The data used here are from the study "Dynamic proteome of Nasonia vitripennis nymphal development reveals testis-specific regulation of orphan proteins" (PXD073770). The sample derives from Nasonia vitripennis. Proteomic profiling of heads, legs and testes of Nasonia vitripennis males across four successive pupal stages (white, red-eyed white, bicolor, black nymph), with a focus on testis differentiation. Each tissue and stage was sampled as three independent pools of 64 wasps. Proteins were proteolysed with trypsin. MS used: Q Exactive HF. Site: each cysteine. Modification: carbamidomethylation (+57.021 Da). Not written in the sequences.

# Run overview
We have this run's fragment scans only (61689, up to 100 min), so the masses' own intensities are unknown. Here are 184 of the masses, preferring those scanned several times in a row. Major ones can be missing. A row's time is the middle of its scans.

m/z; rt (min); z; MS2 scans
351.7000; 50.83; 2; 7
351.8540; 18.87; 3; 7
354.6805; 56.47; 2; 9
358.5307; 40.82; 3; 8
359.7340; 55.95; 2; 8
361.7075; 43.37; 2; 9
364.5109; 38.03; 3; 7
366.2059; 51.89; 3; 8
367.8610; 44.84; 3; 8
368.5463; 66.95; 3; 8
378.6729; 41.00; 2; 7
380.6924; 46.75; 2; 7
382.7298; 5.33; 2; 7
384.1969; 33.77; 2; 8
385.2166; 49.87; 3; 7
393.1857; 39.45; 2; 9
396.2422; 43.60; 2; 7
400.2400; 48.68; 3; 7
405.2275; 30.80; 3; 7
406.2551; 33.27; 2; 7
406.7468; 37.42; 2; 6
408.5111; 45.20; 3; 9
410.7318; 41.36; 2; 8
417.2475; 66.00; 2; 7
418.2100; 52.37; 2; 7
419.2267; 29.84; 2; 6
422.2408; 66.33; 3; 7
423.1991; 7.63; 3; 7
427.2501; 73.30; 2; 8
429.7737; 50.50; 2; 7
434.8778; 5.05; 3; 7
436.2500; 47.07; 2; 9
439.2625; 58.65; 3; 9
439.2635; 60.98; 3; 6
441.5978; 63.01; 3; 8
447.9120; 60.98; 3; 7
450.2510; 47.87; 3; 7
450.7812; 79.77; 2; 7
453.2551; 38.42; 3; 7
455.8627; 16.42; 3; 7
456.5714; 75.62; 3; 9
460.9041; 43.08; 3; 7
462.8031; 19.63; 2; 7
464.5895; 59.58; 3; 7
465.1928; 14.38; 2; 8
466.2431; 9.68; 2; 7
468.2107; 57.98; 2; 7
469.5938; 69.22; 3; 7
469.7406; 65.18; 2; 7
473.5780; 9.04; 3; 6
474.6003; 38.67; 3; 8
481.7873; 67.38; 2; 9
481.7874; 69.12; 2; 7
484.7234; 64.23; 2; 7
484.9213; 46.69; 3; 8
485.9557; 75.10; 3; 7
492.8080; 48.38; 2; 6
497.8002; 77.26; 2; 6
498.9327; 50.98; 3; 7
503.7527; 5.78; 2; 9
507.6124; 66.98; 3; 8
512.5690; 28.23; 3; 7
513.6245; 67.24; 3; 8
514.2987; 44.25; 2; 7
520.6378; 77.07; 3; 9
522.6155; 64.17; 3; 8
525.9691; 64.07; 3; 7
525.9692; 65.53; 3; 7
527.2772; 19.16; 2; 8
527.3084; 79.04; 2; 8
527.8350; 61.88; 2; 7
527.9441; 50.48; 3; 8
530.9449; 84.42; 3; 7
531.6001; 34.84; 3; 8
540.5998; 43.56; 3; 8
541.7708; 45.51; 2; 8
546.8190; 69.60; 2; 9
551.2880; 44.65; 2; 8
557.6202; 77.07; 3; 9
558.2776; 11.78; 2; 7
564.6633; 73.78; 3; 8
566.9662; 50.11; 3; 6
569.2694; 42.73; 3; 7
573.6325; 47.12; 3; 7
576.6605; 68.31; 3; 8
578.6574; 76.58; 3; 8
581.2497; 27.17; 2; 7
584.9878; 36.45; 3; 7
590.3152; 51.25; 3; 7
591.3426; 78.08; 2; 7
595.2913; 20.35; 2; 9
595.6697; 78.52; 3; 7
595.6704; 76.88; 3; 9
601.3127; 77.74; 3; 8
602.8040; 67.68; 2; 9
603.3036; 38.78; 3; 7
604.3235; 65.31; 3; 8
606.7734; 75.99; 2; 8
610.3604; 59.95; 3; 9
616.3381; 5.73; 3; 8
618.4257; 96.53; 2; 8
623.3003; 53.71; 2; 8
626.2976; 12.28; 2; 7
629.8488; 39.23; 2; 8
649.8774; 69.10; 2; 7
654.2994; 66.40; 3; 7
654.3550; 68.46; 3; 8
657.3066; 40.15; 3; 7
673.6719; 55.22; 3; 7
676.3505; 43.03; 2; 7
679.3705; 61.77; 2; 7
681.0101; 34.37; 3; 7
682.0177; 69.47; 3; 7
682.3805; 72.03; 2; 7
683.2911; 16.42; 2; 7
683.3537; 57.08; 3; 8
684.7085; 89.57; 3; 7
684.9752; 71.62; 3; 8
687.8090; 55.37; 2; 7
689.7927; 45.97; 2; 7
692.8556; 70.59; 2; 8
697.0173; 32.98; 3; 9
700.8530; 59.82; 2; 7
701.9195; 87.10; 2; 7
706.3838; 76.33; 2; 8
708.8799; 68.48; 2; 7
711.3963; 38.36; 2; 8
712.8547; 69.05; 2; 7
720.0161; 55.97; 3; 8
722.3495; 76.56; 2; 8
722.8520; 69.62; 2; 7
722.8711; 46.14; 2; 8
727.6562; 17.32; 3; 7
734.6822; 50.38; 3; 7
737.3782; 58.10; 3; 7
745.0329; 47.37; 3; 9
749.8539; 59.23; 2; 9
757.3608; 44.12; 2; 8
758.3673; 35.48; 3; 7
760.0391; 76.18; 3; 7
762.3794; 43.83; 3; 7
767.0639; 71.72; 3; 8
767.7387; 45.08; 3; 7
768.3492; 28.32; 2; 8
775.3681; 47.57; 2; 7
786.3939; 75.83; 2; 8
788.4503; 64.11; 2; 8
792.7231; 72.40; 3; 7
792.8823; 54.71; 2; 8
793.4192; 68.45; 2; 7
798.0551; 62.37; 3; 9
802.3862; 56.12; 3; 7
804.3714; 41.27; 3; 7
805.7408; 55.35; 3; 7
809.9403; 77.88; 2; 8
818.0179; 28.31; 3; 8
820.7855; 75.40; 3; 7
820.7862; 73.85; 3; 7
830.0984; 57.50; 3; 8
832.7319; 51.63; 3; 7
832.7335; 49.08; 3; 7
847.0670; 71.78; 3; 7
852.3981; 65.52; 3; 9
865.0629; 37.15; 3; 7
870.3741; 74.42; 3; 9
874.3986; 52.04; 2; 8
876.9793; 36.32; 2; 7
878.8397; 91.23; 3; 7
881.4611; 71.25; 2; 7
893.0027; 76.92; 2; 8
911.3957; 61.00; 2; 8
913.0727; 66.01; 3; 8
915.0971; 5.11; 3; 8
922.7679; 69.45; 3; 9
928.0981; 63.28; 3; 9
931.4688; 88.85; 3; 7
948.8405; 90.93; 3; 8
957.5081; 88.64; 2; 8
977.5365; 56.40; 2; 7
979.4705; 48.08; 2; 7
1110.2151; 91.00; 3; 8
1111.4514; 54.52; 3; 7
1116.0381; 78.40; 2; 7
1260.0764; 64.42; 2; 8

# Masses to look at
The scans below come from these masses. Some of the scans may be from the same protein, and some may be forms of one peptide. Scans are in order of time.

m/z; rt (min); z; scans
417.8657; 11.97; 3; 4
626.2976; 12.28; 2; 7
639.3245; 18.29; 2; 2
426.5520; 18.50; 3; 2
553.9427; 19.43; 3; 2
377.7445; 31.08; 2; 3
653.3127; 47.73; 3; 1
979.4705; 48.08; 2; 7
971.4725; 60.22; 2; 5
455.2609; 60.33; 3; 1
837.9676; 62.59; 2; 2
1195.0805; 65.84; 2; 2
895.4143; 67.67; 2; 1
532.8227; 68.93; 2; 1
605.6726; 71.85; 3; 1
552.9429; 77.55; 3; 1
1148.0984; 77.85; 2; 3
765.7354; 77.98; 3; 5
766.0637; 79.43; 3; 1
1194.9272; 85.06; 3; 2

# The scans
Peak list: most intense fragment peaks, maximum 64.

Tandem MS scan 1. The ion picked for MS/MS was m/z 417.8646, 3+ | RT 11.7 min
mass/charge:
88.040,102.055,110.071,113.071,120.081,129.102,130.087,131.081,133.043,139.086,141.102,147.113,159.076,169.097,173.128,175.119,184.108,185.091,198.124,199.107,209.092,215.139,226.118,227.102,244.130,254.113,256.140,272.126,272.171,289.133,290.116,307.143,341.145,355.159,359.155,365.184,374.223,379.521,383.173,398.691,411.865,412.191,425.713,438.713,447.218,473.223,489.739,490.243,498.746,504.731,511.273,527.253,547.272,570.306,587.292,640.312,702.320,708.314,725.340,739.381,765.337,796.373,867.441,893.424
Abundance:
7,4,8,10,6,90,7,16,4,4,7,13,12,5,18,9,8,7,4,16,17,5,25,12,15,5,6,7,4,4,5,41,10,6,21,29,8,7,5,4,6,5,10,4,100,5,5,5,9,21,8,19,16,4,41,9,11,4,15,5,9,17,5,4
Assignments: {"147.113": "y1 +K", "307.143": "y2 +C", "725.340": "y5 +FRD", "796.373": "y6 +A", "398.691": "y6(2+)", "893.424": "y7 +P", "447.218": "y7(2+)", "504.731": "y8(2+) +D", "379.521": "y9(3+) +K", "244.130": "b2 +DK", "359.155": "b3 +D", "473.223": "b8(2+)", "129.102": "y1-H2O", "130.087": "y1-NH3", "289.133": "y2-H2O", "290.116": "y2-NH3", "708.314": "y5-NH3", "226.118": "b2-H2O", "227.102": "b2-NH3", "341.145": "b3-H2O", "88.040": "a1", "411.865": "p-H2O(3+)", "412.191": "p-NH3(3+)", "141.102": "internal PA-CO", "169.097": "internal PA", "490.243": "internal AFRD", "587.292": "internal PAFRD", "120.081": "immonium F", "133.043": "immonium C(cam)"}
Hits:
#1 DKDPAFRDCK (confidence 99%)

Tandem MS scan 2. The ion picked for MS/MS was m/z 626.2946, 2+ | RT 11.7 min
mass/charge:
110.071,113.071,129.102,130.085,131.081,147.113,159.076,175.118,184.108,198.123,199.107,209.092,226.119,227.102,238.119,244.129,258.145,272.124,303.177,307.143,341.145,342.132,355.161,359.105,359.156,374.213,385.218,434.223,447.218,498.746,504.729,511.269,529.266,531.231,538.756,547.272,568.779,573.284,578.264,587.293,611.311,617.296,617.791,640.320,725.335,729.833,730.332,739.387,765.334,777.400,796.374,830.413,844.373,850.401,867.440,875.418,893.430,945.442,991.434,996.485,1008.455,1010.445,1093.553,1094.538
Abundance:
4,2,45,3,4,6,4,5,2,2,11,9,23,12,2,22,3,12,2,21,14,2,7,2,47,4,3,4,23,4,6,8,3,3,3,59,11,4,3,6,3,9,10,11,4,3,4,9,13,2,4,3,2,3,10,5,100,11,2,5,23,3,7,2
The same neutral mass as scan 1, at another charge and at about the same time. The peaks in common include scan 1's b3, y1, y2, y5, y6, y7, y7(2+) and y8(2+).
Assignments: {"147.113": "y1 +K", "307.143": "y2 +C", "725.335": "y5 +FRD", "796.374": "y6 +A", "893.430": "y7 +P", "447.218": "y7(2+)", "1008.455": "y8 +D", "504.729": "y8(2+)", "568.779": "y9(2+) +K", "244.129": "b2 +DK", "359.156": "b3 +D", "830.413": "b7", "945.442": "b8 +D", "129.102": "y1-H2O", "130.085": "y1-NH3", "875.418": "y7-H2O", "991.434": "y8-NH3", "226.119": "b2-H2O", "227.102": "b2-NH3", "341.145": "b3-H2O", "342.132": "b3-NH3", "587.293": "internal PAFRD"}
Hits:
#1 DKDPAFRDCK (confidence 99%)

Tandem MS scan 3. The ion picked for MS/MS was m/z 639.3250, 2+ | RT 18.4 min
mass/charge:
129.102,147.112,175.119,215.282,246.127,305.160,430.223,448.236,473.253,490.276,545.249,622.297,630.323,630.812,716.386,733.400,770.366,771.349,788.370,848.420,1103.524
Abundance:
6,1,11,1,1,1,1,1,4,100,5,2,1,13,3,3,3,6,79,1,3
Assignments: {"175.119": "y1 +R", "490.276": "y4 +PAF", "733.400": "y6 +KD", "848.420": "y7 +D", "430.223": "b3 +CLR", "545.249": "b4 +D", "788.370": "b6 +KD", "1103.524": "b9 +PAF", "305.160": "y2-NH3", "473.253": "y4-NH3", "770.366": "b6-H2O", "771.349": "b6-NH3", "246.127": "a2", "630.323": "p-H2O(2+)", "630.812": "p-NH3(2+)"}
Hits:
#1 CLRDKDPAFR (confidence 90%)

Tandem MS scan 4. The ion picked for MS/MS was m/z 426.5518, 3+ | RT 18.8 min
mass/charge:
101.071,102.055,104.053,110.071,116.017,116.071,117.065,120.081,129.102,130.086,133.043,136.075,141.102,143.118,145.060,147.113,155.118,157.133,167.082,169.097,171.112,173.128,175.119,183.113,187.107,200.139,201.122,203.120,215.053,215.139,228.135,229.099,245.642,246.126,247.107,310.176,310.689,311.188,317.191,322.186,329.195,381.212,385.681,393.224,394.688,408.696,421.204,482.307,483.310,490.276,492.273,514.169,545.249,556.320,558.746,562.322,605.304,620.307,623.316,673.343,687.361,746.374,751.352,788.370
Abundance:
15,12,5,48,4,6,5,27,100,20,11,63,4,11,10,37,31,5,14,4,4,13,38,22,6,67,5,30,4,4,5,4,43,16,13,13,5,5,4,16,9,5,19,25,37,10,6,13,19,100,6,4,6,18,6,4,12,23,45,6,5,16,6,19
Same neutral mass as scan 3, in a different charge state and at about the same time. The peaks in common include scan 3's b4, b6, y1 and y4.
Assignments: {"175.119": "y1 +R", "322.186": "y2 +F", "393.224": "y3 +A", "490.276": "y4 +P", "245.642": "y4(2+)", "605.304": "y5 +D", "545.249": "b4", "673.343": "b5 +K", "788.370": "b6 +D", "394.688": "b6(2+)", "385.681": "b6-H2O(2+)", "133.043": "a1", "246.126": "a2", "120.081": "immonium F"}
Hits:
#1 CLRDKDPAFR (confidence 99%)

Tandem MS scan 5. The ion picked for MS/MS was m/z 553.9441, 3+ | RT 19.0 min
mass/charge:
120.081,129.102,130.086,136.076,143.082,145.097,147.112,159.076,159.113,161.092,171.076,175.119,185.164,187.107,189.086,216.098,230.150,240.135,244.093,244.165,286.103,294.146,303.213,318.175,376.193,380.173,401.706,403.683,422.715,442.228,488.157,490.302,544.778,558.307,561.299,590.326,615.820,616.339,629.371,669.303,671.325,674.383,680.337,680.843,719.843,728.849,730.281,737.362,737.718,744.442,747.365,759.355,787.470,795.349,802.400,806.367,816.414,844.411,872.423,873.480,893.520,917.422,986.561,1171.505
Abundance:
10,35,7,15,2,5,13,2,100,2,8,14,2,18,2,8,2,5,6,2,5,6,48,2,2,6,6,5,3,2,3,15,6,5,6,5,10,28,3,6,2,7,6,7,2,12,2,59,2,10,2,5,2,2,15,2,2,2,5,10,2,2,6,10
Assignments: {"175.119": "y1 +R", "303.213": "y2 +K", "616.339": "y5 +PTD", "744.442": "y6 +K", "873.480": "y7 +E", "986.561": "y8 +L", "558.307": "y9(2+) +E", "615.820": "y10(2+) +D", "680.337": "y11(2+) +E", "737.362": "y12(2+) +N", "187.107": "b2 +SV", "728.849": "y12-NH3(2+)", "159.113": "a2", "216.098": "internal NE-CO", "244.093": "internal NE", "442.228": "internal KPTD", "680.843": "y11(2+) isotope"}
Hits:
#1 SVNEDELEKPTDKR (confidence 99%)

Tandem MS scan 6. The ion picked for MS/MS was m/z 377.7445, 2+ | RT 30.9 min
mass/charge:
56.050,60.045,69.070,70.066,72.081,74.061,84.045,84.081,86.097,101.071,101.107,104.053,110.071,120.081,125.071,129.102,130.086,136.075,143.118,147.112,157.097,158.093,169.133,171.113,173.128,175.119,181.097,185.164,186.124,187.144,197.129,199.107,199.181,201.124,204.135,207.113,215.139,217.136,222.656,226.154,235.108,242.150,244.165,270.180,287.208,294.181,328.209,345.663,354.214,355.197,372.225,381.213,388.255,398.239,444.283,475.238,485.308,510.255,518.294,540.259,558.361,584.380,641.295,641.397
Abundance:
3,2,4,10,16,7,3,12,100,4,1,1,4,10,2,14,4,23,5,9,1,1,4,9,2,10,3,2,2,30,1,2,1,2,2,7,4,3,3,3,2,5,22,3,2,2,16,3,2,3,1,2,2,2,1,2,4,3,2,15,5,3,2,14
Assignments: {"147.112": "y1 +K", "244.165": "y2 +P", "372.225": "y3 +Q", "485.308": "y4 +L", "584.380": "y5 +V", "641.397": "y6 +G", "171.113": "b2 +IG", "270.180": "b3 +V", "129.102": "y1-H2O", "130.086": "y1-NH3", "226.154": "y2-H2O", "354.214": "y3-H2O", "355.197": "y3-NH3", "143.118": "a2", "157.097": "internal GV", "242.150": "internal LQ", "398.239": "internal GVLQ", "70.066": "immonium P", "72.081": "immonium V", "84.045": "immonium Q-NH3", "84.081": "immonium K-NH3", "86.097": "immonium L/I", "101.071": "immonium Q", "101.107": "immonium K"}
Hits:
#1 IGVLQPK (confidence 99%)

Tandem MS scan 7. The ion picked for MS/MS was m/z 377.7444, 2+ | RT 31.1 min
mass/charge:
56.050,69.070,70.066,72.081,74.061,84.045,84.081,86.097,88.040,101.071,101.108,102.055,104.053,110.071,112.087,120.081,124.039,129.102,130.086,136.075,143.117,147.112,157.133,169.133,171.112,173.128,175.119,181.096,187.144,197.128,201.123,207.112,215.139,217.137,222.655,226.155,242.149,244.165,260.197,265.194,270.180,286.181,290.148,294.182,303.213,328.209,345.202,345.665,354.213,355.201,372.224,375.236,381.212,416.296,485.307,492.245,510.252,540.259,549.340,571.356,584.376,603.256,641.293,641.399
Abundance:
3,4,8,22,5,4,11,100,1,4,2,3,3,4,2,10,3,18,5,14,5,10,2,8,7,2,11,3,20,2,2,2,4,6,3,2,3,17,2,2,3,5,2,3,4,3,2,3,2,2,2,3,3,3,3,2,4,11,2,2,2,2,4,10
Same precursor as scan 6 and at about the same time. Recurring here: scan 6's b2, b3, y1, y2, y3, y4, y5 and y6.
Assignments: {"147.112": "y1 +K", "244.165": "y2 +P", "372.224": "y3 +Q", "485.307": "y4 +L", "584.376": "y5 +V", "641.399": "y6 +G", "171.112": "b2 +IG", "270.180": "b3 +V", "129.102": "y1-H2O", "130.086": "y1-NH3", "226.155": "y2-H2O", "354.213": "y3-H2O", "355.201": "y3-NH3", "143.117": "a2", "242.149": "internal LQ", "70.066": "immonium P", "72.081": "immonium V", "84.045": "immonium Q-NH3", "84.081": "immonium K-NH3", "86.097": "immonium L/I", "101.071": "immonium Q", "101.108": "immonium K"}
Hits:
#1 IGVLQPK (confidence 99%)

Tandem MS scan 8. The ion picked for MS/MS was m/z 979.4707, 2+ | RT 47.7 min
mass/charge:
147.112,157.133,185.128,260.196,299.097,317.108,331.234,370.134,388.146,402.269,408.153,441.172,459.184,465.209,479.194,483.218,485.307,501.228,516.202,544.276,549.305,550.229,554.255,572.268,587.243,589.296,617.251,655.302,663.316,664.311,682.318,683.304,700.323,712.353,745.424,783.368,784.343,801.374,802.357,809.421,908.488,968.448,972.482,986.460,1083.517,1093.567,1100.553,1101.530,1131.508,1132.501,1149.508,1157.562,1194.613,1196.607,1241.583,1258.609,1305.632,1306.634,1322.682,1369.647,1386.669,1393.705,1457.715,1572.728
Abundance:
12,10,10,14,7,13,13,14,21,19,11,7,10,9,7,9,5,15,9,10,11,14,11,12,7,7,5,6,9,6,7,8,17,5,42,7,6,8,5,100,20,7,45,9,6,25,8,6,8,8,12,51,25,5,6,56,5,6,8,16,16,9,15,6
Assignments: {"147.112": "y1 +K", "260.196": "y2 +I", "331.234": "y3 +A", "402.269": "y4 +A", "549.305": "y5 +M[Oxidation]", "809.421": "y7 +PY", "972.482": "y8 +Y", "1157.562": "y10 +GQ", "1258.609": "y11 +T", "1386.669": "y12 +Q", "1457.715": "y13 +A", "1572.728": "y14 +D", "185.128": "b2 +LA", "501.228": "b6", "572.268": "b7 +A", "700.323": "b8 +Q", "801.374": "b9 +T", "986.460": "b11 +GQ", "1149.508": "b12 +Y", "485.307": "y5-CH4SO", "745.424": "y7-CH4SO", "908.488": "y8-CH4SO", "1083.517": "y9-NH3", "1093.567": "y10-CH4SO", "1194.613": "y11-CH4SO", "1241.583": "y11-NH3", "1369.647": "y12-NH3", "1393.705": "y13-CH4SO", "483.218": "b6-H2O", "554.255": "b7-H2O", "682.318": "b8-H2O", "683.304": "b8-NH3", "783.368": "b9-H2O", "784.343": "b9-NH3", "968.448": "b11-H2O", "1131.508": "b12-H2O", "157.133": "a2", "317.108": "internal GGSD", "479.194": "internal PYM[Oxidation]A", "550.229": "internal PYM[Oxidation]AA", "663.316": "internal PYM[Oxidation]AAI", "1132.501": "b12-H2O isotope"}
Hits:
#1 LAGGSDAQTGQYPYM[Oxidation]AAIK (confidence 99%)

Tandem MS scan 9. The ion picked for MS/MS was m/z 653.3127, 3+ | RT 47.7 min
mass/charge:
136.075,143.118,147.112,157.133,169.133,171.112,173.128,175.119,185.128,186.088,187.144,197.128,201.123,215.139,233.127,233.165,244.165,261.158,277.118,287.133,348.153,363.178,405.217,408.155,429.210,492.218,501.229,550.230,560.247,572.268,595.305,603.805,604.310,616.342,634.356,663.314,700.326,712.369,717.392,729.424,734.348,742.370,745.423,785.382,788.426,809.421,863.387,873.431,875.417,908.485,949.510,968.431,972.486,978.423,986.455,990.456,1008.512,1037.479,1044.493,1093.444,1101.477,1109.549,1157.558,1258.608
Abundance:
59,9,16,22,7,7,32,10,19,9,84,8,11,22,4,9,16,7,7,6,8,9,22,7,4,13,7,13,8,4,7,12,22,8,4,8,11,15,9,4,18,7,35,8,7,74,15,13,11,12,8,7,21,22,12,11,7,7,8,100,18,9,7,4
The same neutral mass as scan 8, at another charge and at about the same time. The peaks in common include scan 8's b7, b8, b11, y1, y7, y8, y10 and y11.
Assignments: {"147.112": "y1 +K", "712.369": "y6", "809.421": "y7 +P", "405.217": "y7(2+)", "972.486": "y8 +Y", "1157.558": "y10 +GQ", "1258.608": "y11 +T", "185.128": "b2 +LA", "501.229": "b6", "572.268": "b7 +A", "700.326": "b8 +Q", "986.455": "b11 +TGQ", "745.423": "y7-CH4SO", "908.485": "y8-CH4SO", "968.431": "b11-H2O", "157.133": "a2", "186.088": "internal AGG", "287.133": "internal QTG", "408.155": "internal PYM[Oxidation]", "550.230": "internal PYM[Oxidation]AA", "663.314": "internal PYM[Oxidation]AAI", "136.075": "immonium Y"}
Hits:
#1 LAGGSDAQTGQYPYM[Oxidation]AAIK (confidence 99%)

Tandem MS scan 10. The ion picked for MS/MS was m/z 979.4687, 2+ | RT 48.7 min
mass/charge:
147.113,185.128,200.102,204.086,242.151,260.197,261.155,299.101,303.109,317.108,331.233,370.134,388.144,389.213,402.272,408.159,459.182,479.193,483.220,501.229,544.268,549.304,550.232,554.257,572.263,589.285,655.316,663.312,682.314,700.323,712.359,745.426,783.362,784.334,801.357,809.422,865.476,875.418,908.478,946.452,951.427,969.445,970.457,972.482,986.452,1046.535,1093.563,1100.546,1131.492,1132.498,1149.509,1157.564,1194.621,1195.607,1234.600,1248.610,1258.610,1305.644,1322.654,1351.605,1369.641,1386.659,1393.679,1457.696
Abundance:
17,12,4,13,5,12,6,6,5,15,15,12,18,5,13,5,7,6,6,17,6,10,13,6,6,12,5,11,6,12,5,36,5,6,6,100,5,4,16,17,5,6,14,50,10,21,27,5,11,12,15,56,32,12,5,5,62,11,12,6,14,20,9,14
The same precursor as scan 8. Shared peaks include that scan's y4, y5, y7, y8, y10, y11, y12 and y13.
Assignments: {"147.113": "y1 +K", "260.197": "y2 +I", "331.233": "y3 +A", "402.272": "y4 +A", "549.304": "y5 +M[Oxidation]", "712.359": "y6 +Y", "809.422": "y7 +P", "972.482": "y8 +Y", "1100.546": "y9 +Q", "1157.564": "y10 +G", "1258.610": "y11 +T", "1386.659": "y12 +Q", "1457.696": "y13 +A", "185.128": "b2 +LA", "242.151": "b3 +G", "501.229": "b6 +GSD", "572.263": "b7 +A", "700.323": "b8 +Q", "986.452": "b11 +TGQ", "1149.509": "b12 +Y", "745.426": "y7-CH4SO", "1093.563": "y10-CH4SO", "1369.641": "y12-NH3", "483.220": "b6-H2O", "554.257": "b7-H2O", "682.314": "b8-H2O", "783.362": "b9-H2O", "1131.492": "b12-H2O", "1132.498": "b12-NH3", "544.268": "a7", "970.457": "p-H2O(2+)", "200.102": "internal AQ", "317.108": "internal GGSD", "408.159": "internal PYM[Oxidation]", "479.193": "internal PYM[Oxidation]A", "550.232": "internal PYM[Oxidation]AA", "663.312": "internal PYM[Oxidation]AAI"}
Hits:
#1 LAGGSDAQTGQYPYM[Oxidation]AAIK (confidence 99%)

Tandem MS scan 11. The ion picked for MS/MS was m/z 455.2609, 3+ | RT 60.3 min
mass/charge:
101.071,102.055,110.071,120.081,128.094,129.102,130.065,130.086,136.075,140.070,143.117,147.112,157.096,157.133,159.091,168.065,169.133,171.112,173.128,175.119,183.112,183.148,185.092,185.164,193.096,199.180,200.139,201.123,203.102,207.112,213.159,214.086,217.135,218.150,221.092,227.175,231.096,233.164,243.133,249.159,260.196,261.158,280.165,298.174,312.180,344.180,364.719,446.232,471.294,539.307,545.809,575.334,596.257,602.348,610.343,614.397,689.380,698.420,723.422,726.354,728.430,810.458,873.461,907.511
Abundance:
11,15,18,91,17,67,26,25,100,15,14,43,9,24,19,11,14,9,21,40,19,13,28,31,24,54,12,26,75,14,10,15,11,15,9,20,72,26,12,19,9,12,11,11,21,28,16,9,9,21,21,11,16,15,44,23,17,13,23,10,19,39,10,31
Assignments: {"175.119": "y1 +R", "312.180": "y2 +H", "539.307": "y4 +NL", "610.343": "y5 +A", "723.422": "y6 +I", "810.458": "y7 +S", "907.511": "y8 +P", "231.096": "b2 +TE", "344.180": "b3 +L", "203.102": "a2", "280.165": "internal LPS-H2O", "298.174": "internal LPS", "102.055": "immonium E", "110.071": "immonium H"}
Hits:
#1 TELLPSIANLHR (confidence 99%)

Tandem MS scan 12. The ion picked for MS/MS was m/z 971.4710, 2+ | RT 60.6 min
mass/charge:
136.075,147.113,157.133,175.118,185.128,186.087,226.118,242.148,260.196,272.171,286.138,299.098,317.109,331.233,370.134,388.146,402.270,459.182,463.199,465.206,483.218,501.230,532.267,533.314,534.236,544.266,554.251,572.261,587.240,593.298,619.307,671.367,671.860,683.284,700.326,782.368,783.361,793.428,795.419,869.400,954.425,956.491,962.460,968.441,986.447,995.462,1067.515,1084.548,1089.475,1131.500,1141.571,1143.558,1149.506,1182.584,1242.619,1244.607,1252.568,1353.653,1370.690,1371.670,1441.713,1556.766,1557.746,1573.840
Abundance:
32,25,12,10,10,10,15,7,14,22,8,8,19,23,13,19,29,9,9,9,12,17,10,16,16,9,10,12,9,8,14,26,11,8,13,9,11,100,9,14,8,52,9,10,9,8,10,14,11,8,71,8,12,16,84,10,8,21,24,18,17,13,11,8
Against scan 9, this peptide measures about 15.99 Da lighter. Shared peaks include that scan's b2, b6, b7, b8, b11 and y1. Shifted by that mass: scan 9's y7 to 793.428, y8 to 956.491, y10 to 1141.571, y11 to 1242.619.
Assignments: {"147.113": "y1 +K", "260.196": "y2 +I", "331.233": "y3 +A", "402.270": "y4 +A", "533.314": "y5 +M", "793.428": "y7 +PY", "956.491": "y8 +Y", "1084.548": "y9 +Q", "1141.571": "y10 +G", "1242.619": "y11 +T", "1441.713": "y13 +AQ", "185.128": "b2 +LA", "242.148": "b3 +G", "501.230": "b6 +GSD", "572.261": "b7 +A", "700.326": "b8 +Q", "986.447": "b11 +TGQ", "1149.506": "b12 +Y", "1067.515": "y9-NH3", "1353.653": "y12-NH3", "483.218": "b6-H2O", "554.251": "b7-H2O", "783.361": "b9-H2O", "968.441": "b11-H2O", "1131.500": "b12-H2O", "157.133": "a2", "962.460": "p-H2O(2+)", "186.087": "internal GQ", "317.109": "internal GGSD", "463.199": "internal PYMA", "534.236": "internal PYMAA", "136.075": "immonium Y"}
Hits:
#1 LAGGSDAQTGQYPYMAAIK (confidence 99%)

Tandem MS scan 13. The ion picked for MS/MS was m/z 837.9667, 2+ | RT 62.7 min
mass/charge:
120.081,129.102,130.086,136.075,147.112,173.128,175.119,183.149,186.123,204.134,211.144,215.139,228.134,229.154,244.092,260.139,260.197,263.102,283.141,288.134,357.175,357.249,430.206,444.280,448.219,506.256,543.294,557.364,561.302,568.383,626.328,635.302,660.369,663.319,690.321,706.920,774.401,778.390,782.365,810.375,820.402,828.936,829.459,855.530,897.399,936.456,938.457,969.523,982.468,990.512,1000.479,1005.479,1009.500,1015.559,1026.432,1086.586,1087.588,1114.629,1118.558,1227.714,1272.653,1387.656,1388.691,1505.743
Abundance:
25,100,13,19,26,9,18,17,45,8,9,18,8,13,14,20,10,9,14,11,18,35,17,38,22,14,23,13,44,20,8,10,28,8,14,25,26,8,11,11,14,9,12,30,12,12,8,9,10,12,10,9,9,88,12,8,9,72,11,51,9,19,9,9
Assignments: {"147.112": "y1 +K", "260.197": "y2 +I", "357.249": "y3 +P", "444.280": "y4 +S", "557.364": "y5 +I", "855.530": "y9", "1015.559": "y10 +C", "1114.629": "y11 +V", "1227.714": "y12 +L", "706.920": "y14(2+) +GK", "263.102": "b2 +FD", "448.219": "b4 +GK", "561.302": "b5 +L", "660.369": "b6 +V", "820.402": "b7 +C", "1005.479": "b10 +GGA", "1118.558": "b11 +I", "129.102": "y1-H2O", "130.086": "y1-NH3", "430.206": "b4-H2O", "543.294": "b5-H2O", "829.459": "p-NH3(2+)", "183.149": "internal PI-CO", "186.123": "internal GK", "211.144": "internal PI", "120.081": "immonium F"}
Hits:
#1 FDGKLVCGGAIISPIK (confidence 99%)
Looks chimeric with: EIETYHNLLEGGQEDFESSGAGK/3 at m/z 837.38, with y2 204.134, y6 506.256, y7 635.302, y8 782.365, y9 897.399, y10 1026.432

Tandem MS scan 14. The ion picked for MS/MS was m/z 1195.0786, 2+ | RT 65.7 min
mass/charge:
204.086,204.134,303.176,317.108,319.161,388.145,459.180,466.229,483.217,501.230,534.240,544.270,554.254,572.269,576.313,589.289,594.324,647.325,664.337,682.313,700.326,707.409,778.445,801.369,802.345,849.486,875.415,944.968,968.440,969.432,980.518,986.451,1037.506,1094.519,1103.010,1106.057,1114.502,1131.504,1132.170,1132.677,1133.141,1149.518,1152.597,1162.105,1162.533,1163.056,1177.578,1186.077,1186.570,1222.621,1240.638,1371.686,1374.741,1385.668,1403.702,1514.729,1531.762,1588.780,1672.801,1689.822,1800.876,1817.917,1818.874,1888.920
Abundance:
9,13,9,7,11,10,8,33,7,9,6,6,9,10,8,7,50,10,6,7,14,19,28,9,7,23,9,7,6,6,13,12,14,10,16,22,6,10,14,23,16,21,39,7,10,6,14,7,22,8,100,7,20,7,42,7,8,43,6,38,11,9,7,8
Relative to scan 12, the neutral mass is about 447.22 Da heavier. The peaks in common include that scan's b6, b7, b8, b11 and b12. Shifted by that mass: scan 12's y1 to 594.324 (y5 here), y2 to 707.409 (y6 here), y3 to 778.445 (y7 here), y4 to 849.486 (y8 here), y5 to 980.518 (y9 here).
Assignments: {"204.134": "y2 +GK", "319.161": "y3 +D", "466.229": "y4 +F", "594.324": "y5 +K", "707.409": "y6 +I", "778.445": "y7 +A", "849.486": "y8 +A", "980.518": "y9 +M", "1240.638": "y11 +PY", "1403.702": "y12 +Y", "1531.762": "y13 +Q", "1588.780": "y14 +G", "1689.822": "y15 +T", "1888.920": "y17 +AQ", "944.968": "y17(2+)", "1103.010": "y21(2+)", "501.230": "b6", "572.269": "b7 +A", "700.326": "b8 +Q", "801.369": "b9 +T", "986.451": "b11 +GQ", "1149.518": "b12 +Y", "576.313": "y5-H2O", "1222.621": "y11-H2O", "1514.729": "y13-NH3", "1672.801": "y15-NH3", "1800.876": "y16-NH3", "483.217": "b6-H2O", "554.254": "b7-H2O", "682.313": "b8-H2O", "968.440": "b11-H2O", "969.432": "b11-NH3", "1131.504": "b12-H2O", "544.270": "a7", "1186.077": "p-H2O(2+)", "1186.570": "p-NH3(2+)", "317.108": "internal GGSD", "534.240": "internal PYMAA", "647.325": "internal PYMAAI"}
Hits:
#1 LAGGSDAQTGQYPYMAAIKFDGK (confidence 99%)

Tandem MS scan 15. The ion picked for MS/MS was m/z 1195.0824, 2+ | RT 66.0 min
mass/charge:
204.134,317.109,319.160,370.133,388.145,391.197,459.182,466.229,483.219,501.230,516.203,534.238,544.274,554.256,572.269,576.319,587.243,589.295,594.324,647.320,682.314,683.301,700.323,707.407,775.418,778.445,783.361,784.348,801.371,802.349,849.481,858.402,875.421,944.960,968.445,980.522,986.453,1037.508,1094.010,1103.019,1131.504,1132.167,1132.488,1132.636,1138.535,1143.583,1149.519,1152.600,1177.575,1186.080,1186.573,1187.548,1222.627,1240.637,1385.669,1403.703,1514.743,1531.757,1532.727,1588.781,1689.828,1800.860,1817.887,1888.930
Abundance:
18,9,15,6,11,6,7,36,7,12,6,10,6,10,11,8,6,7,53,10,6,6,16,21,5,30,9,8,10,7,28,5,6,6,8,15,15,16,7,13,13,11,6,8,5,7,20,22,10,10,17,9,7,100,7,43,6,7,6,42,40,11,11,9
Same precursor as scan 14 and at about the same time. Shared peaks include scan 14's y11, y12, y13, y14, y15, y17, y17(2+) and y21(2+).
Assignments: {"204.134": "y2 +GK", "319.160": "y3 +D", "466.229": "y4 +F", "594.324": "y5 +K", "707.407": "y6 +I", "778.445": "y7 +A", "849.481": "y8 +A", "980.522": "y9 +M", "1143.583": "y10 +Y", "1240.637": "y11 +P", "1403.703": "y12 +Y", "1531.757": "y13 +Q", "1588.781": "y14 +G", "1689.828": "y15 +T", "1817.887": "y16 +Q", "1888.930": "y17 +A", "944.960": "y17(2+)", "1103.019": "y21(2+)", "1138.535": "y22(2+) +A", "501.230": "b6", "572.269": "b7 +A", "700.323": "b8 +Q", "801.371": "b9 +T", "858.402": "b10 +G", "986.453": "b11 +Q", "1149.519": "b12 +Y", "576.319": "y5-H2O", "1222.627": "y11-H2O", "1514.743": "y13-NH3", "1800.860": "y16-NH3", "1094.010": "y21-H2O(2+)", "483.219": "b6-H2O", "554.256": "b7-H2O", "682.314": "b8-H2O", "683.301": "b8-NH3", "783.361": "b9-H2O", "784.348": "b9-NH3", "968.445": "b11-H2O", "1131.504": "b12-H2O", "1132.488": "b12-NH3", "544.274": "a7", "1186.080": "p-H2O(2+)", "1186.573": "p-NH3(2+)", "317.109": "internal GGSD", "391.197": "internal KFD", "534.238": "internal PYMAA", "647.320": "internal PYMAAI"}
Hits:
#1 LAGGSDAQTGQYPYMAAIKFDGK (confidence 99%)

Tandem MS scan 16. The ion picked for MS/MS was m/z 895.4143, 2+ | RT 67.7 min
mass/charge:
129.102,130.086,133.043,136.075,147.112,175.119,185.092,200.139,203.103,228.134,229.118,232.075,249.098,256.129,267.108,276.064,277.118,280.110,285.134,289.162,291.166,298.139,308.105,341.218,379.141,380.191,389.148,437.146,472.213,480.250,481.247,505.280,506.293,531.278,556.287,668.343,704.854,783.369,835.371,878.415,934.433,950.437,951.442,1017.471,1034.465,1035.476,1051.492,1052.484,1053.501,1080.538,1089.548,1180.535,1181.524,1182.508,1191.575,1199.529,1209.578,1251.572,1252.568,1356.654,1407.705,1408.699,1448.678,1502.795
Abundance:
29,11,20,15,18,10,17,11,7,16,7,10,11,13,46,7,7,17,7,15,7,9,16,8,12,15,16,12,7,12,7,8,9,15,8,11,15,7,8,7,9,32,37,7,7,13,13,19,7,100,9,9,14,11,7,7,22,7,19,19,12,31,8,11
Assignments: {"147.112": "y1 +K", "505.280": "y4 +CVV", "668.343": "y5 +Y", "783.369": "y6 +D", "1080.538": "y9 +PSL", "1209.578": "y10 +E", "1356.654": "y11 +F", "203.103": "b2 +TT", "129.102": "y1-H2O", "130.086": "y1-NH3", "1191.575": "y10-H2O", "185.092": "b2-H2O", "256.129": "b3-H2O", "379.141": "internal ACF", "437.146": "internal CFE", "133.043": "immonium C(cam)", "136.075": "immonium Y"}
Hits:
#1 TTACFEPSLDYCVVK (confidence 99%)

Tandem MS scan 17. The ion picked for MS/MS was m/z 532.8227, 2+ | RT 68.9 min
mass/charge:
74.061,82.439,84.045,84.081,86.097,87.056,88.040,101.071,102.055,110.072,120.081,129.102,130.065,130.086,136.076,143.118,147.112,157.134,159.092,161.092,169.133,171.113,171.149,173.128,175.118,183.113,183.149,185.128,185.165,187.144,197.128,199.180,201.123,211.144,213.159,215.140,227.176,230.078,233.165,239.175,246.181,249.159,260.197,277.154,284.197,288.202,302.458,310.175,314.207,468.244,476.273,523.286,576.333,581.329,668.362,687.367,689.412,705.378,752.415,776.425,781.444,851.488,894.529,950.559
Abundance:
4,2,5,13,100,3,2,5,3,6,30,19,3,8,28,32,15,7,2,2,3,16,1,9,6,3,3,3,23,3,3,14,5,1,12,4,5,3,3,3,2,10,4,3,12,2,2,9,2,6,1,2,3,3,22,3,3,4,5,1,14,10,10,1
Assignments: {"147.112": "y1 +K", "310.175": "y2 +Y", "468.244": "y4 +GT", "581.329": "y5 +I", "668.362": "y6 +S", "781.444": "y7 +L", "894.529": "y8 +L", "171.113": "b2 +GI", "284.197": "b3 +L", "129.102": "y1-H2O", "130.086": "y1-NH3", "143.118": "a2", "173.128": "internal LS-CO", "183.113": "internal LS-H2O", "199.180": "internal IL-CO", "201.123": "internal LS", "227.176": "internal IL", "314.207": "internal LLS", "74.061": "immonium T", "84.081": "immonium K-NH3", "86.097": "immonium L/I", "136.076": "immonium Y"}
Hits:
#1 GILLSIGTYK (confidence 99%)

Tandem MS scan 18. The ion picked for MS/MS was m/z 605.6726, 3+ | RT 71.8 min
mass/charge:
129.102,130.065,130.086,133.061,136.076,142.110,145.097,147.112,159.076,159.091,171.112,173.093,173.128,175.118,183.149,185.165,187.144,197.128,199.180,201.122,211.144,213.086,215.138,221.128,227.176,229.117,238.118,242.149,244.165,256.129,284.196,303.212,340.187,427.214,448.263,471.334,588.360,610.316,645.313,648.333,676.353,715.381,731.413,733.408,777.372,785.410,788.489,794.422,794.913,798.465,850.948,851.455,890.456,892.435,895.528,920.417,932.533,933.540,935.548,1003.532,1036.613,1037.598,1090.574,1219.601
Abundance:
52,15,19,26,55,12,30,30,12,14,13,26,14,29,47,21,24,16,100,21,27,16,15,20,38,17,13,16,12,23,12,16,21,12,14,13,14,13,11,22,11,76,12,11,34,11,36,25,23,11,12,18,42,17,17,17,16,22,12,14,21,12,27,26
Assignments: {"147.112": "y1 +K", "303.212": "y2 +R", "648.333": "y5 +TED", "777.372": "y6 +E", "890.456": "y7 +I", "1003.532": "y8 +I", "1090.574": "y9 +S", "1219.601": "y10 +E", "610.316": "y10(2+)", "715.381": "y12(2+) +PI", "794.422": "y14(2+) +GT", "850.948": "y15(2+) +L", "227.176": "b2 +IL", "284.196": "b3 +G", "129.102": "y1-H2O", "130.086": "y1-NH3", "785.410": "y14-H2O(2+)", "199.180": "a2", "238.118": "internal GTP-H2O", "256.129": "internal GTP", "340.187": "internal PIE", "427.214": "internal PIES", "851.455": "y15(2+) isotope"}
Hits:
#1 ILGTPIESIIETEDRK via the M+1 peak (confidence 99%)

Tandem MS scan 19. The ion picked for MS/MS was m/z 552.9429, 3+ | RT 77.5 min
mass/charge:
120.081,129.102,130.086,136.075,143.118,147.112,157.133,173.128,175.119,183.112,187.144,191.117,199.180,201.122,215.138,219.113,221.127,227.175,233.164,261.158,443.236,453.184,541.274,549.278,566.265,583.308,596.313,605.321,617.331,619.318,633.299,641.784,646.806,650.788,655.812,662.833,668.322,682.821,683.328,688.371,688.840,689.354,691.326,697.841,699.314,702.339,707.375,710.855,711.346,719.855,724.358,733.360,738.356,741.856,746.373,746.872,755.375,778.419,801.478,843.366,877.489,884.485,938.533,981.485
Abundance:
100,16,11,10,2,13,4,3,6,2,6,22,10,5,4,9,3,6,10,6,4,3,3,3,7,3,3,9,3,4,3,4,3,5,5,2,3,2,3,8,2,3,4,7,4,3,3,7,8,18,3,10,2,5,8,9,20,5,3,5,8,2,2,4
Assignments: {"147.112": "y1 +K", "724.358": "y6", "605.321": "y11(2+)", "662.833": "y12(2+) +D", "719.855": "y13(2+) +N", "755.375": "y14(2+) +A", "219.113": "b2 +FA", "129.102": "y1-H2O", "130.086": "y1-NH3", "596.313": "y11-H2O(2+)", "710.855": "y13-H2O(2+)", "711.346": "y13-NH3(2+)", "746.373": "y14-H2O(2+)", "746.872": "y14-NH3(2+)", "191.117": "a2", "187.144": "internal TI-CO", "215.138": "internal TI", "120.081": "immonium F"}
Hits:
#1 FANDIGTITLESPIK with a calcium ion in place of two protons (+37.947 Da); the site is not settled (confidence 40%)
#2 something unlisted (confidence 60%)

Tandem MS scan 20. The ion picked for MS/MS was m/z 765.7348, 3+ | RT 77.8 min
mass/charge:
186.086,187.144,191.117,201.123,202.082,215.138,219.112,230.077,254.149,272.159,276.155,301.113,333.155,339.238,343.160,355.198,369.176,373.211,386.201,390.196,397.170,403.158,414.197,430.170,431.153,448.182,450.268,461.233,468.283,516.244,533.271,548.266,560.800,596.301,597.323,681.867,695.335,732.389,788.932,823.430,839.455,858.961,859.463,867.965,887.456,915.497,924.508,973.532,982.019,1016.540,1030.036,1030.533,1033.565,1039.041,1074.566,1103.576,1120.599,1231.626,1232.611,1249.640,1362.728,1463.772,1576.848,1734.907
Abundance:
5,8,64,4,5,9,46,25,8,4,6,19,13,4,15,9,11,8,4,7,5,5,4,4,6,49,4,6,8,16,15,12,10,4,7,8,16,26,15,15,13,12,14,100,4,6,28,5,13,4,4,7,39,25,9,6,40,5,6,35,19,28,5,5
Assignments: {"276.155": "y2 +EK", "390.196": "y3 +N", "461.233": "y4 +A", "548.266": "y5 +S", "695.335": "y6 +F", "823.430": "y7 +K", "1033.565": "y9 +PI", "1120.599": "y10 +S", "560.800": "y10(2+)", "1249.640": "y11 +E", "1362.728": "y12 +L", "681.867": "y12(2+)", "1463.772": "y13 +T", "732.389": "y13(2+)", "1576.848": "y14 +I", "788.932": "y14(2+)", "839.455": "y15(2+) +T", "867.965": "y16(2+) +G", "924.508": "y17(2+) +I", "982.019": "y18(2+) +D", "1039.041": "y19(2+) +N", "1074.566": "y20(2+) +A", "219.112": "b2 +FA", "333.155": "b3 +N", "448.182": "b4 +D", "1016.540": "y9-NH3", "1103.576": "y10-NH3", "1231.626": "y11-H2O", "1232.611": "y11-NH3", "858.961": "y16-H2O(2+)", "915.497": "y17-H2O(2+)", "1030.036": "y19-H2O(2+)", "1030.533": "y19-NH3(2+)", "430.170": "b4-H2O", "431.153": "b4-NH3", "191.117": "a2", "186.086": "internal AN", "187.144": "internal TI-CO", "202.082": "internal ND-CO", "215.138": "internal TI", "230.077": "internal ND", "254.149": "internal IGT-H2O", "272.159": "internal IGT", "301.113": "internal AND", "339.238": "internal PIK", "343.160": "internal NDI", "414.197": "internal ANDI", "859.463": "y16-H2O(2+) isotope"}
Hits:
#1 FANDIGTITLESPIKFSANEK (confidence 99%)

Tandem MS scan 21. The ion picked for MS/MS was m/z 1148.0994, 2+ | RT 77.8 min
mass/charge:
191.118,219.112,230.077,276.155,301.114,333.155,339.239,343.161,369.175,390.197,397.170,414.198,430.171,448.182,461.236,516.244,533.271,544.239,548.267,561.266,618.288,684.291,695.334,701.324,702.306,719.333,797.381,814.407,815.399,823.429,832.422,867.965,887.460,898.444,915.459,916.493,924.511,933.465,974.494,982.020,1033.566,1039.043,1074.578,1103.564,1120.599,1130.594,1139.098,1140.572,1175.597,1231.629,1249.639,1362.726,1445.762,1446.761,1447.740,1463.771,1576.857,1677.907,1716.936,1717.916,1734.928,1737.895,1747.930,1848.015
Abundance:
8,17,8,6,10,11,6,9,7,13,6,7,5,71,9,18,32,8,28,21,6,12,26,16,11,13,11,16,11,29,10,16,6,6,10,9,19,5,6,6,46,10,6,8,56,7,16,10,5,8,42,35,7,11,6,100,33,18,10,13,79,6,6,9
The same neutral mass as scan 20, in a different charge state and at about the same time. The peaks in common include scan 20's y11, y12, y13, y14, y16(2+), y17(2+), y18(2+) and y19(2+).
Assignments: {"276.155": "y2 +EK", "390.197": "y3 +N", "461.236": "y4 +A", "548.267": "y5 +S", "695.334": "y6 +F", "823.429": "y7 +K", "1033.566": "y9 +PI", "1120.599": "y10 +S", "1249.639": "y11 +E", "1362.726": "y12 +L", "1463.771": "y13 +T", "1576.857": "y14 +I", "1677.907": "y15 +T", "1734.928": "y16 +G", "867.965": "y16(2+)", "1848.015": "y17 +I", "924.511": "y17(2+)", "982.020": "y18(2+) +D", "1039.043": "y19(2+) +N", "219.112": "b2 +FA", "333.155": "b3 +N", "448.182": "b4 +D", "561.266": "b5 +I", "618.288": "b6 +G", "719.333": "b7 +T", "832.422": "b8 +I", "933.465": "b9 +T", "1175.597": "b11 +LE", "1747.930": "b16", "1103.564": "y10-NH3", "1231.629": "y11-H2O", "1445.762": "y13-H2O", "430.171": "b4-H2O", "544.239": "b5-NH3", "701.324": "b7-H2O", "702.306": "b7-NH3", "814.407": "b8-H2O", "815.399": "b8-NH3", "915.459": "b9-H2O", "191.118": "a2", "533.271": "a5", "1139.098": "p-H2O(2+)", "230.077": "internal ND", "301.114": "internal AND", "339.239": "internal PIK", "343.161": "internal NDI", "414.198": "internal ANDI", "1446.761": "y13-H2O isotope"}
Hits:
#1 FANDIGTITLESPIKFSANEK (confidence 99%)

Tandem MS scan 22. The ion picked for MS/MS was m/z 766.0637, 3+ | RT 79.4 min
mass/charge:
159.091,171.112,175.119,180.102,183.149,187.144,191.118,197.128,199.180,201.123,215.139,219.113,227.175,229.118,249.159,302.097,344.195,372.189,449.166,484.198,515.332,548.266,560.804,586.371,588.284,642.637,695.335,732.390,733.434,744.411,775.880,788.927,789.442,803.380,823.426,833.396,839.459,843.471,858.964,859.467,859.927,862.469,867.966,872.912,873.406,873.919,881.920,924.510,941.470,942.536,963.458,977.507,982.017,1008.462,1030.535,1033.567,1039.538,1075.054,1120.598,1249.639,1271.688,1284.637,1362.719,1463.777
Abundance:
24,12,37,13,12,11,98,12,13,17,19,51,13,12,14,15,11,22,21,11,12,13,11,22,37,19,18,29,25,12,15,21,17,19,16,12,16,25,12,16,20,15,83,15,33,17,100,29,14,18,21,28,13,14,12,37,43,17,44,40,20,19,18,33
Against scan 21, this peptide measures about 0.99 Da heavier. Shared peaks include scan 21's y9, y10, y11, y12, y13, y16(2+), y17(2+) and y18(2+). Moved by the same mass, divided by the ion's charge: that scan's b4 to 449.166, b8 to 833.396, y19(2+) to 1039.538.
Assignments: {"548.266": "y5", "695.335": "y6 +F", "823.426": "y7 +K", "1033.567": "y9 +PI", "1120.598": "y10 +S", "560.804": "y10(2+)", "1249.639": "y11 +E", "1362.719": "y12 +L", "1463.777": "y13 +T", "732.390": "y13(2+)", "788.927": "y14(2+) +I", "839.459": "y15(2+) +T", "867.966": "y16(2+) +G", "924.510": "y17(2+) +I", "982.017": "y18(2+) +D", "1039.538": "y19(2+) +N[Deamidated]", "1075.054": "y20(2+) +A", "219.113": "b2 +FA", "449.166": "b4 +N[Deamidated]D", "833.396": "b8", "372.189": "y3-H2O", "858.964": "y16-H2O(2+)", "1030.535": "y19-H2O(2+)", "191.118": "a2", "171.112": "internal IG", "187.144": "internal TI-CO", "197.128": "internal TI-H2O", "201.123": "internal DI-CO", "215.139": "internal TI", "229.118": "internal DI", "302.097": "internal AN[Deamidated]D", "859.467": "y16-H2O(2+) isotope"}
Hits:
#1 FAN[Deamidated]DIGTITLESPIKFSANEK (confidence 99%)

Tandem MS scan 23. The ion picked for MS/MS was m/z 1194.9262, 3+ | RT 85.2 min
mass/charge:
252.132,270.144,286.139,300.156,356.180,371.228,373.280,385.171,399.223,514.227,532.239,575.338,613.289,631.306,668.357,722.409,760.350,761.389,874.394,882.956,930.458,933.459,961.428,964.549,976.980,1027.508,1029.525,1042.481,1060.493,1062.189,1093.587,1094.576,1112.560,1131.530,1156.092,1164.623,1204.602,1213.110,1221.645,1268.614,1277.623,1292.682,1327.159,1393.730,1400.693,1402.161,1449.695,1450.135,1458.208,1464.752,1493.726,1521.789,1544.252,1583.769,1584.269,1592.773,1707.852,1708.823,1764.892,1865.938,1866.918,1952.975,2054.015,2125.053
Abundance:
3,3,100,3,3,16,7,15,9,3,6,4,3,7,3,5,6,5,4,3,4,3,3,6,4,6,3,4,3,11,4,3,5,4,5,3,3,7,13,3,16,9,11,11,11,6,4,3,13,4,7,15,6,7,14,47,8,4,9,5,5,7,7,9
Assignments: {"373.280": "y3 +LLK", "575.338": "y5 +SD", "722.409": "y6 +F", "964.549": "y8 +NK", "1093.587": "y9 +E", "1164.623": "y10 +A", "1221.645": "y11 +G", "1292.682": "y12 +A", "1393.730": "y13 +T", "1464.752": "y14 +A", "1521.789": "y15 +G", "1707.852": "y16 +W", "1764.892": "y17 +G", "882.956": "y17(2+)", "1865.938": "y18 +T", "1952.975": "y19 +S", "976.980": "y19(2+)", "2054.015": "y20 +T", "1027.508": "y20(2+)", "2125.053": "y21 +A", "1112.560": "y22(2+) +V", "1156.092": "y23(2+) +S", "1213.110": "y24(2+) +N", "1277.623": "y25(2+) +E", "1327.159": "y26(2+) +V", "1400.693": "y27(2+) +F", "1458.208": "y28(2+) +D", "1493.726": "y29(2+) +A", "1544.252": "y30(2+) +T", "1592.773": "y31(2+) +P", "286.139": "b3 +AVD", "399.223": "b4 +L", "668.357": "b7 +PTA", "930.458": "b9 +DF", "1029.525": "b10 +V", "1268.614": "y25-H2O(2+)", "1449.695": "y28-NH3(2+)", "1583.769": "y31-H2O(2+)", "1584.269": "y31-NH3(2+)", "371.228": "a4", "252.132": "internal PTA-H2O", "270.144": "internal PTA", "385.171": "internal PTAD", "532.239": "internal PTADF", "631.306": "internal PTADFV"}
Hits:
#1 AVDLPTADFVENSVATSTGWGATAGAENKFSDLLK (confidence 99%)

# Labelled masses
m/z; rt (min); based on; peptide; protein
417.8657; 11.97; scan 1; DKDPAFRDCK; Peptidase S1 domain-containing protein (A0A7M7IQW6)
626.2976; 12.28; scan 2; DKDPAFRDCK; Peptidase S1 domain-containing protein (A0A7M7IQW6)
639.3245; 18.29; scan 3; CLRDKDPAFR; Peptidase S1 domain-containing protein (A0A7M7IQW6)
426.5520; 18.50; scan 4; CLRDKDPAFR; Peptidase S1 domain-containing protein (A0A7M7IQW6)
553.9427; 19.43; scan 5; SVNEDELEKPTDKR; Dihydroorotase (A0A7M7QJ80)
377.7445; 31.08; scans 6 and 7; IGVLQPK; Dihydroorotase (A0A7M7QJ80)
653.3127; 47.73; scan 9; LAGGSDAQTGQYPYM[Oxidation]AAIK; Peptidase S1 domain-containing protein (A0A7M7IQW6)
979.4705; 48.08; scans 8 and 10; LAGGSDAQTGQYPYM[Oxidation]AAIK; Peptidase S1 domain-containing protein (A0A7M7IQW6)
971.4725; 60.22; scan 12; LAGGSDAQTGQYPYMAAIK; Peptidase S1 domain-containing protein (A0A7M7IQW6)
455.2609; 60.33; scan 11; TELLPSIANLHR; Dihydroorotase (A0A7M7QJ80)
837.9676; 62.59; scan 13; FDGKLVCGGAIISPIK; Peptidase S1 domain-containing protein (A0A7M7IQW6)
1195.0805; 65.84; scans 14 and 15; LAGGSDAQTGQYPYMAAIKFDGK; Peptidase S1 domain-containing protein (A0A7M7IQW6)
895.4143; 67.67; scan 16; TTACFEPSLDYCVVK; Dihydroorotase (A0A7M7QJ80)
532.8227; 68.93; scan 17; GILLSIGTYK; Dihydroorotase (A0A7M7QJ80)
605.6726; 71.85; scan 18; ILGTPIESIIETEDRK via the M+1 peak; Dihydroorotase (A0A7M7QJ80)
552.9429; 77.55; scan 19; FANDIGTITLESPIK + a calcium ion in place of two protons (+37.947 Da) (site open) (only a guess); Peptidase S1 domain-containing protein (A0A7M7IQW6), if the peptide is right
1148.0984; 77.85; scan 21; FANDIGTITLESPIKFSANEK; Peptidase S1 domain-containing protein (A0A7M7IQW6)
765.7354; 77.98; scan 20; FANDIGTITLESPIKFSANEK; Peptidase S1 domain-containing protein (A0A7M7IQW6)
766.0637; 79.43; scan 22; FAN[Deamidated]DIGTITLESPIKFSANEK; Peptidase S1 domain-containing protein (A0A7M7IQW6)
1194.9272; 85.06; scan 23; AVDLPTADFVENSVATSTGWGATAGAENKFSDLLK; Peptidase S1 domain-containing protein (A0A7M7IQW6)

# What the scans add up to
- Scans 1, 2, 3, 4, 8, 9, 10, 12, 13, 14, 15, 20, 21, 22 and 23: 7 peptides of Peptidase S1 domain-containing protein (100114610, A0A7M7IQW6). These scans cover residues 27-61, 72-84 and 119-174 of its 262 residues. Scan 19 may belong here too.
- Scans 5, 6, 7, 11, 16, 17 and 18: 6 peptides of Dihydroorotase (A0A7M7QJ80). These scans cover residues 511-526, 736-750, 807-820, 1069-1075, 1325-1334 and 1337-1348 of its 2247 residues.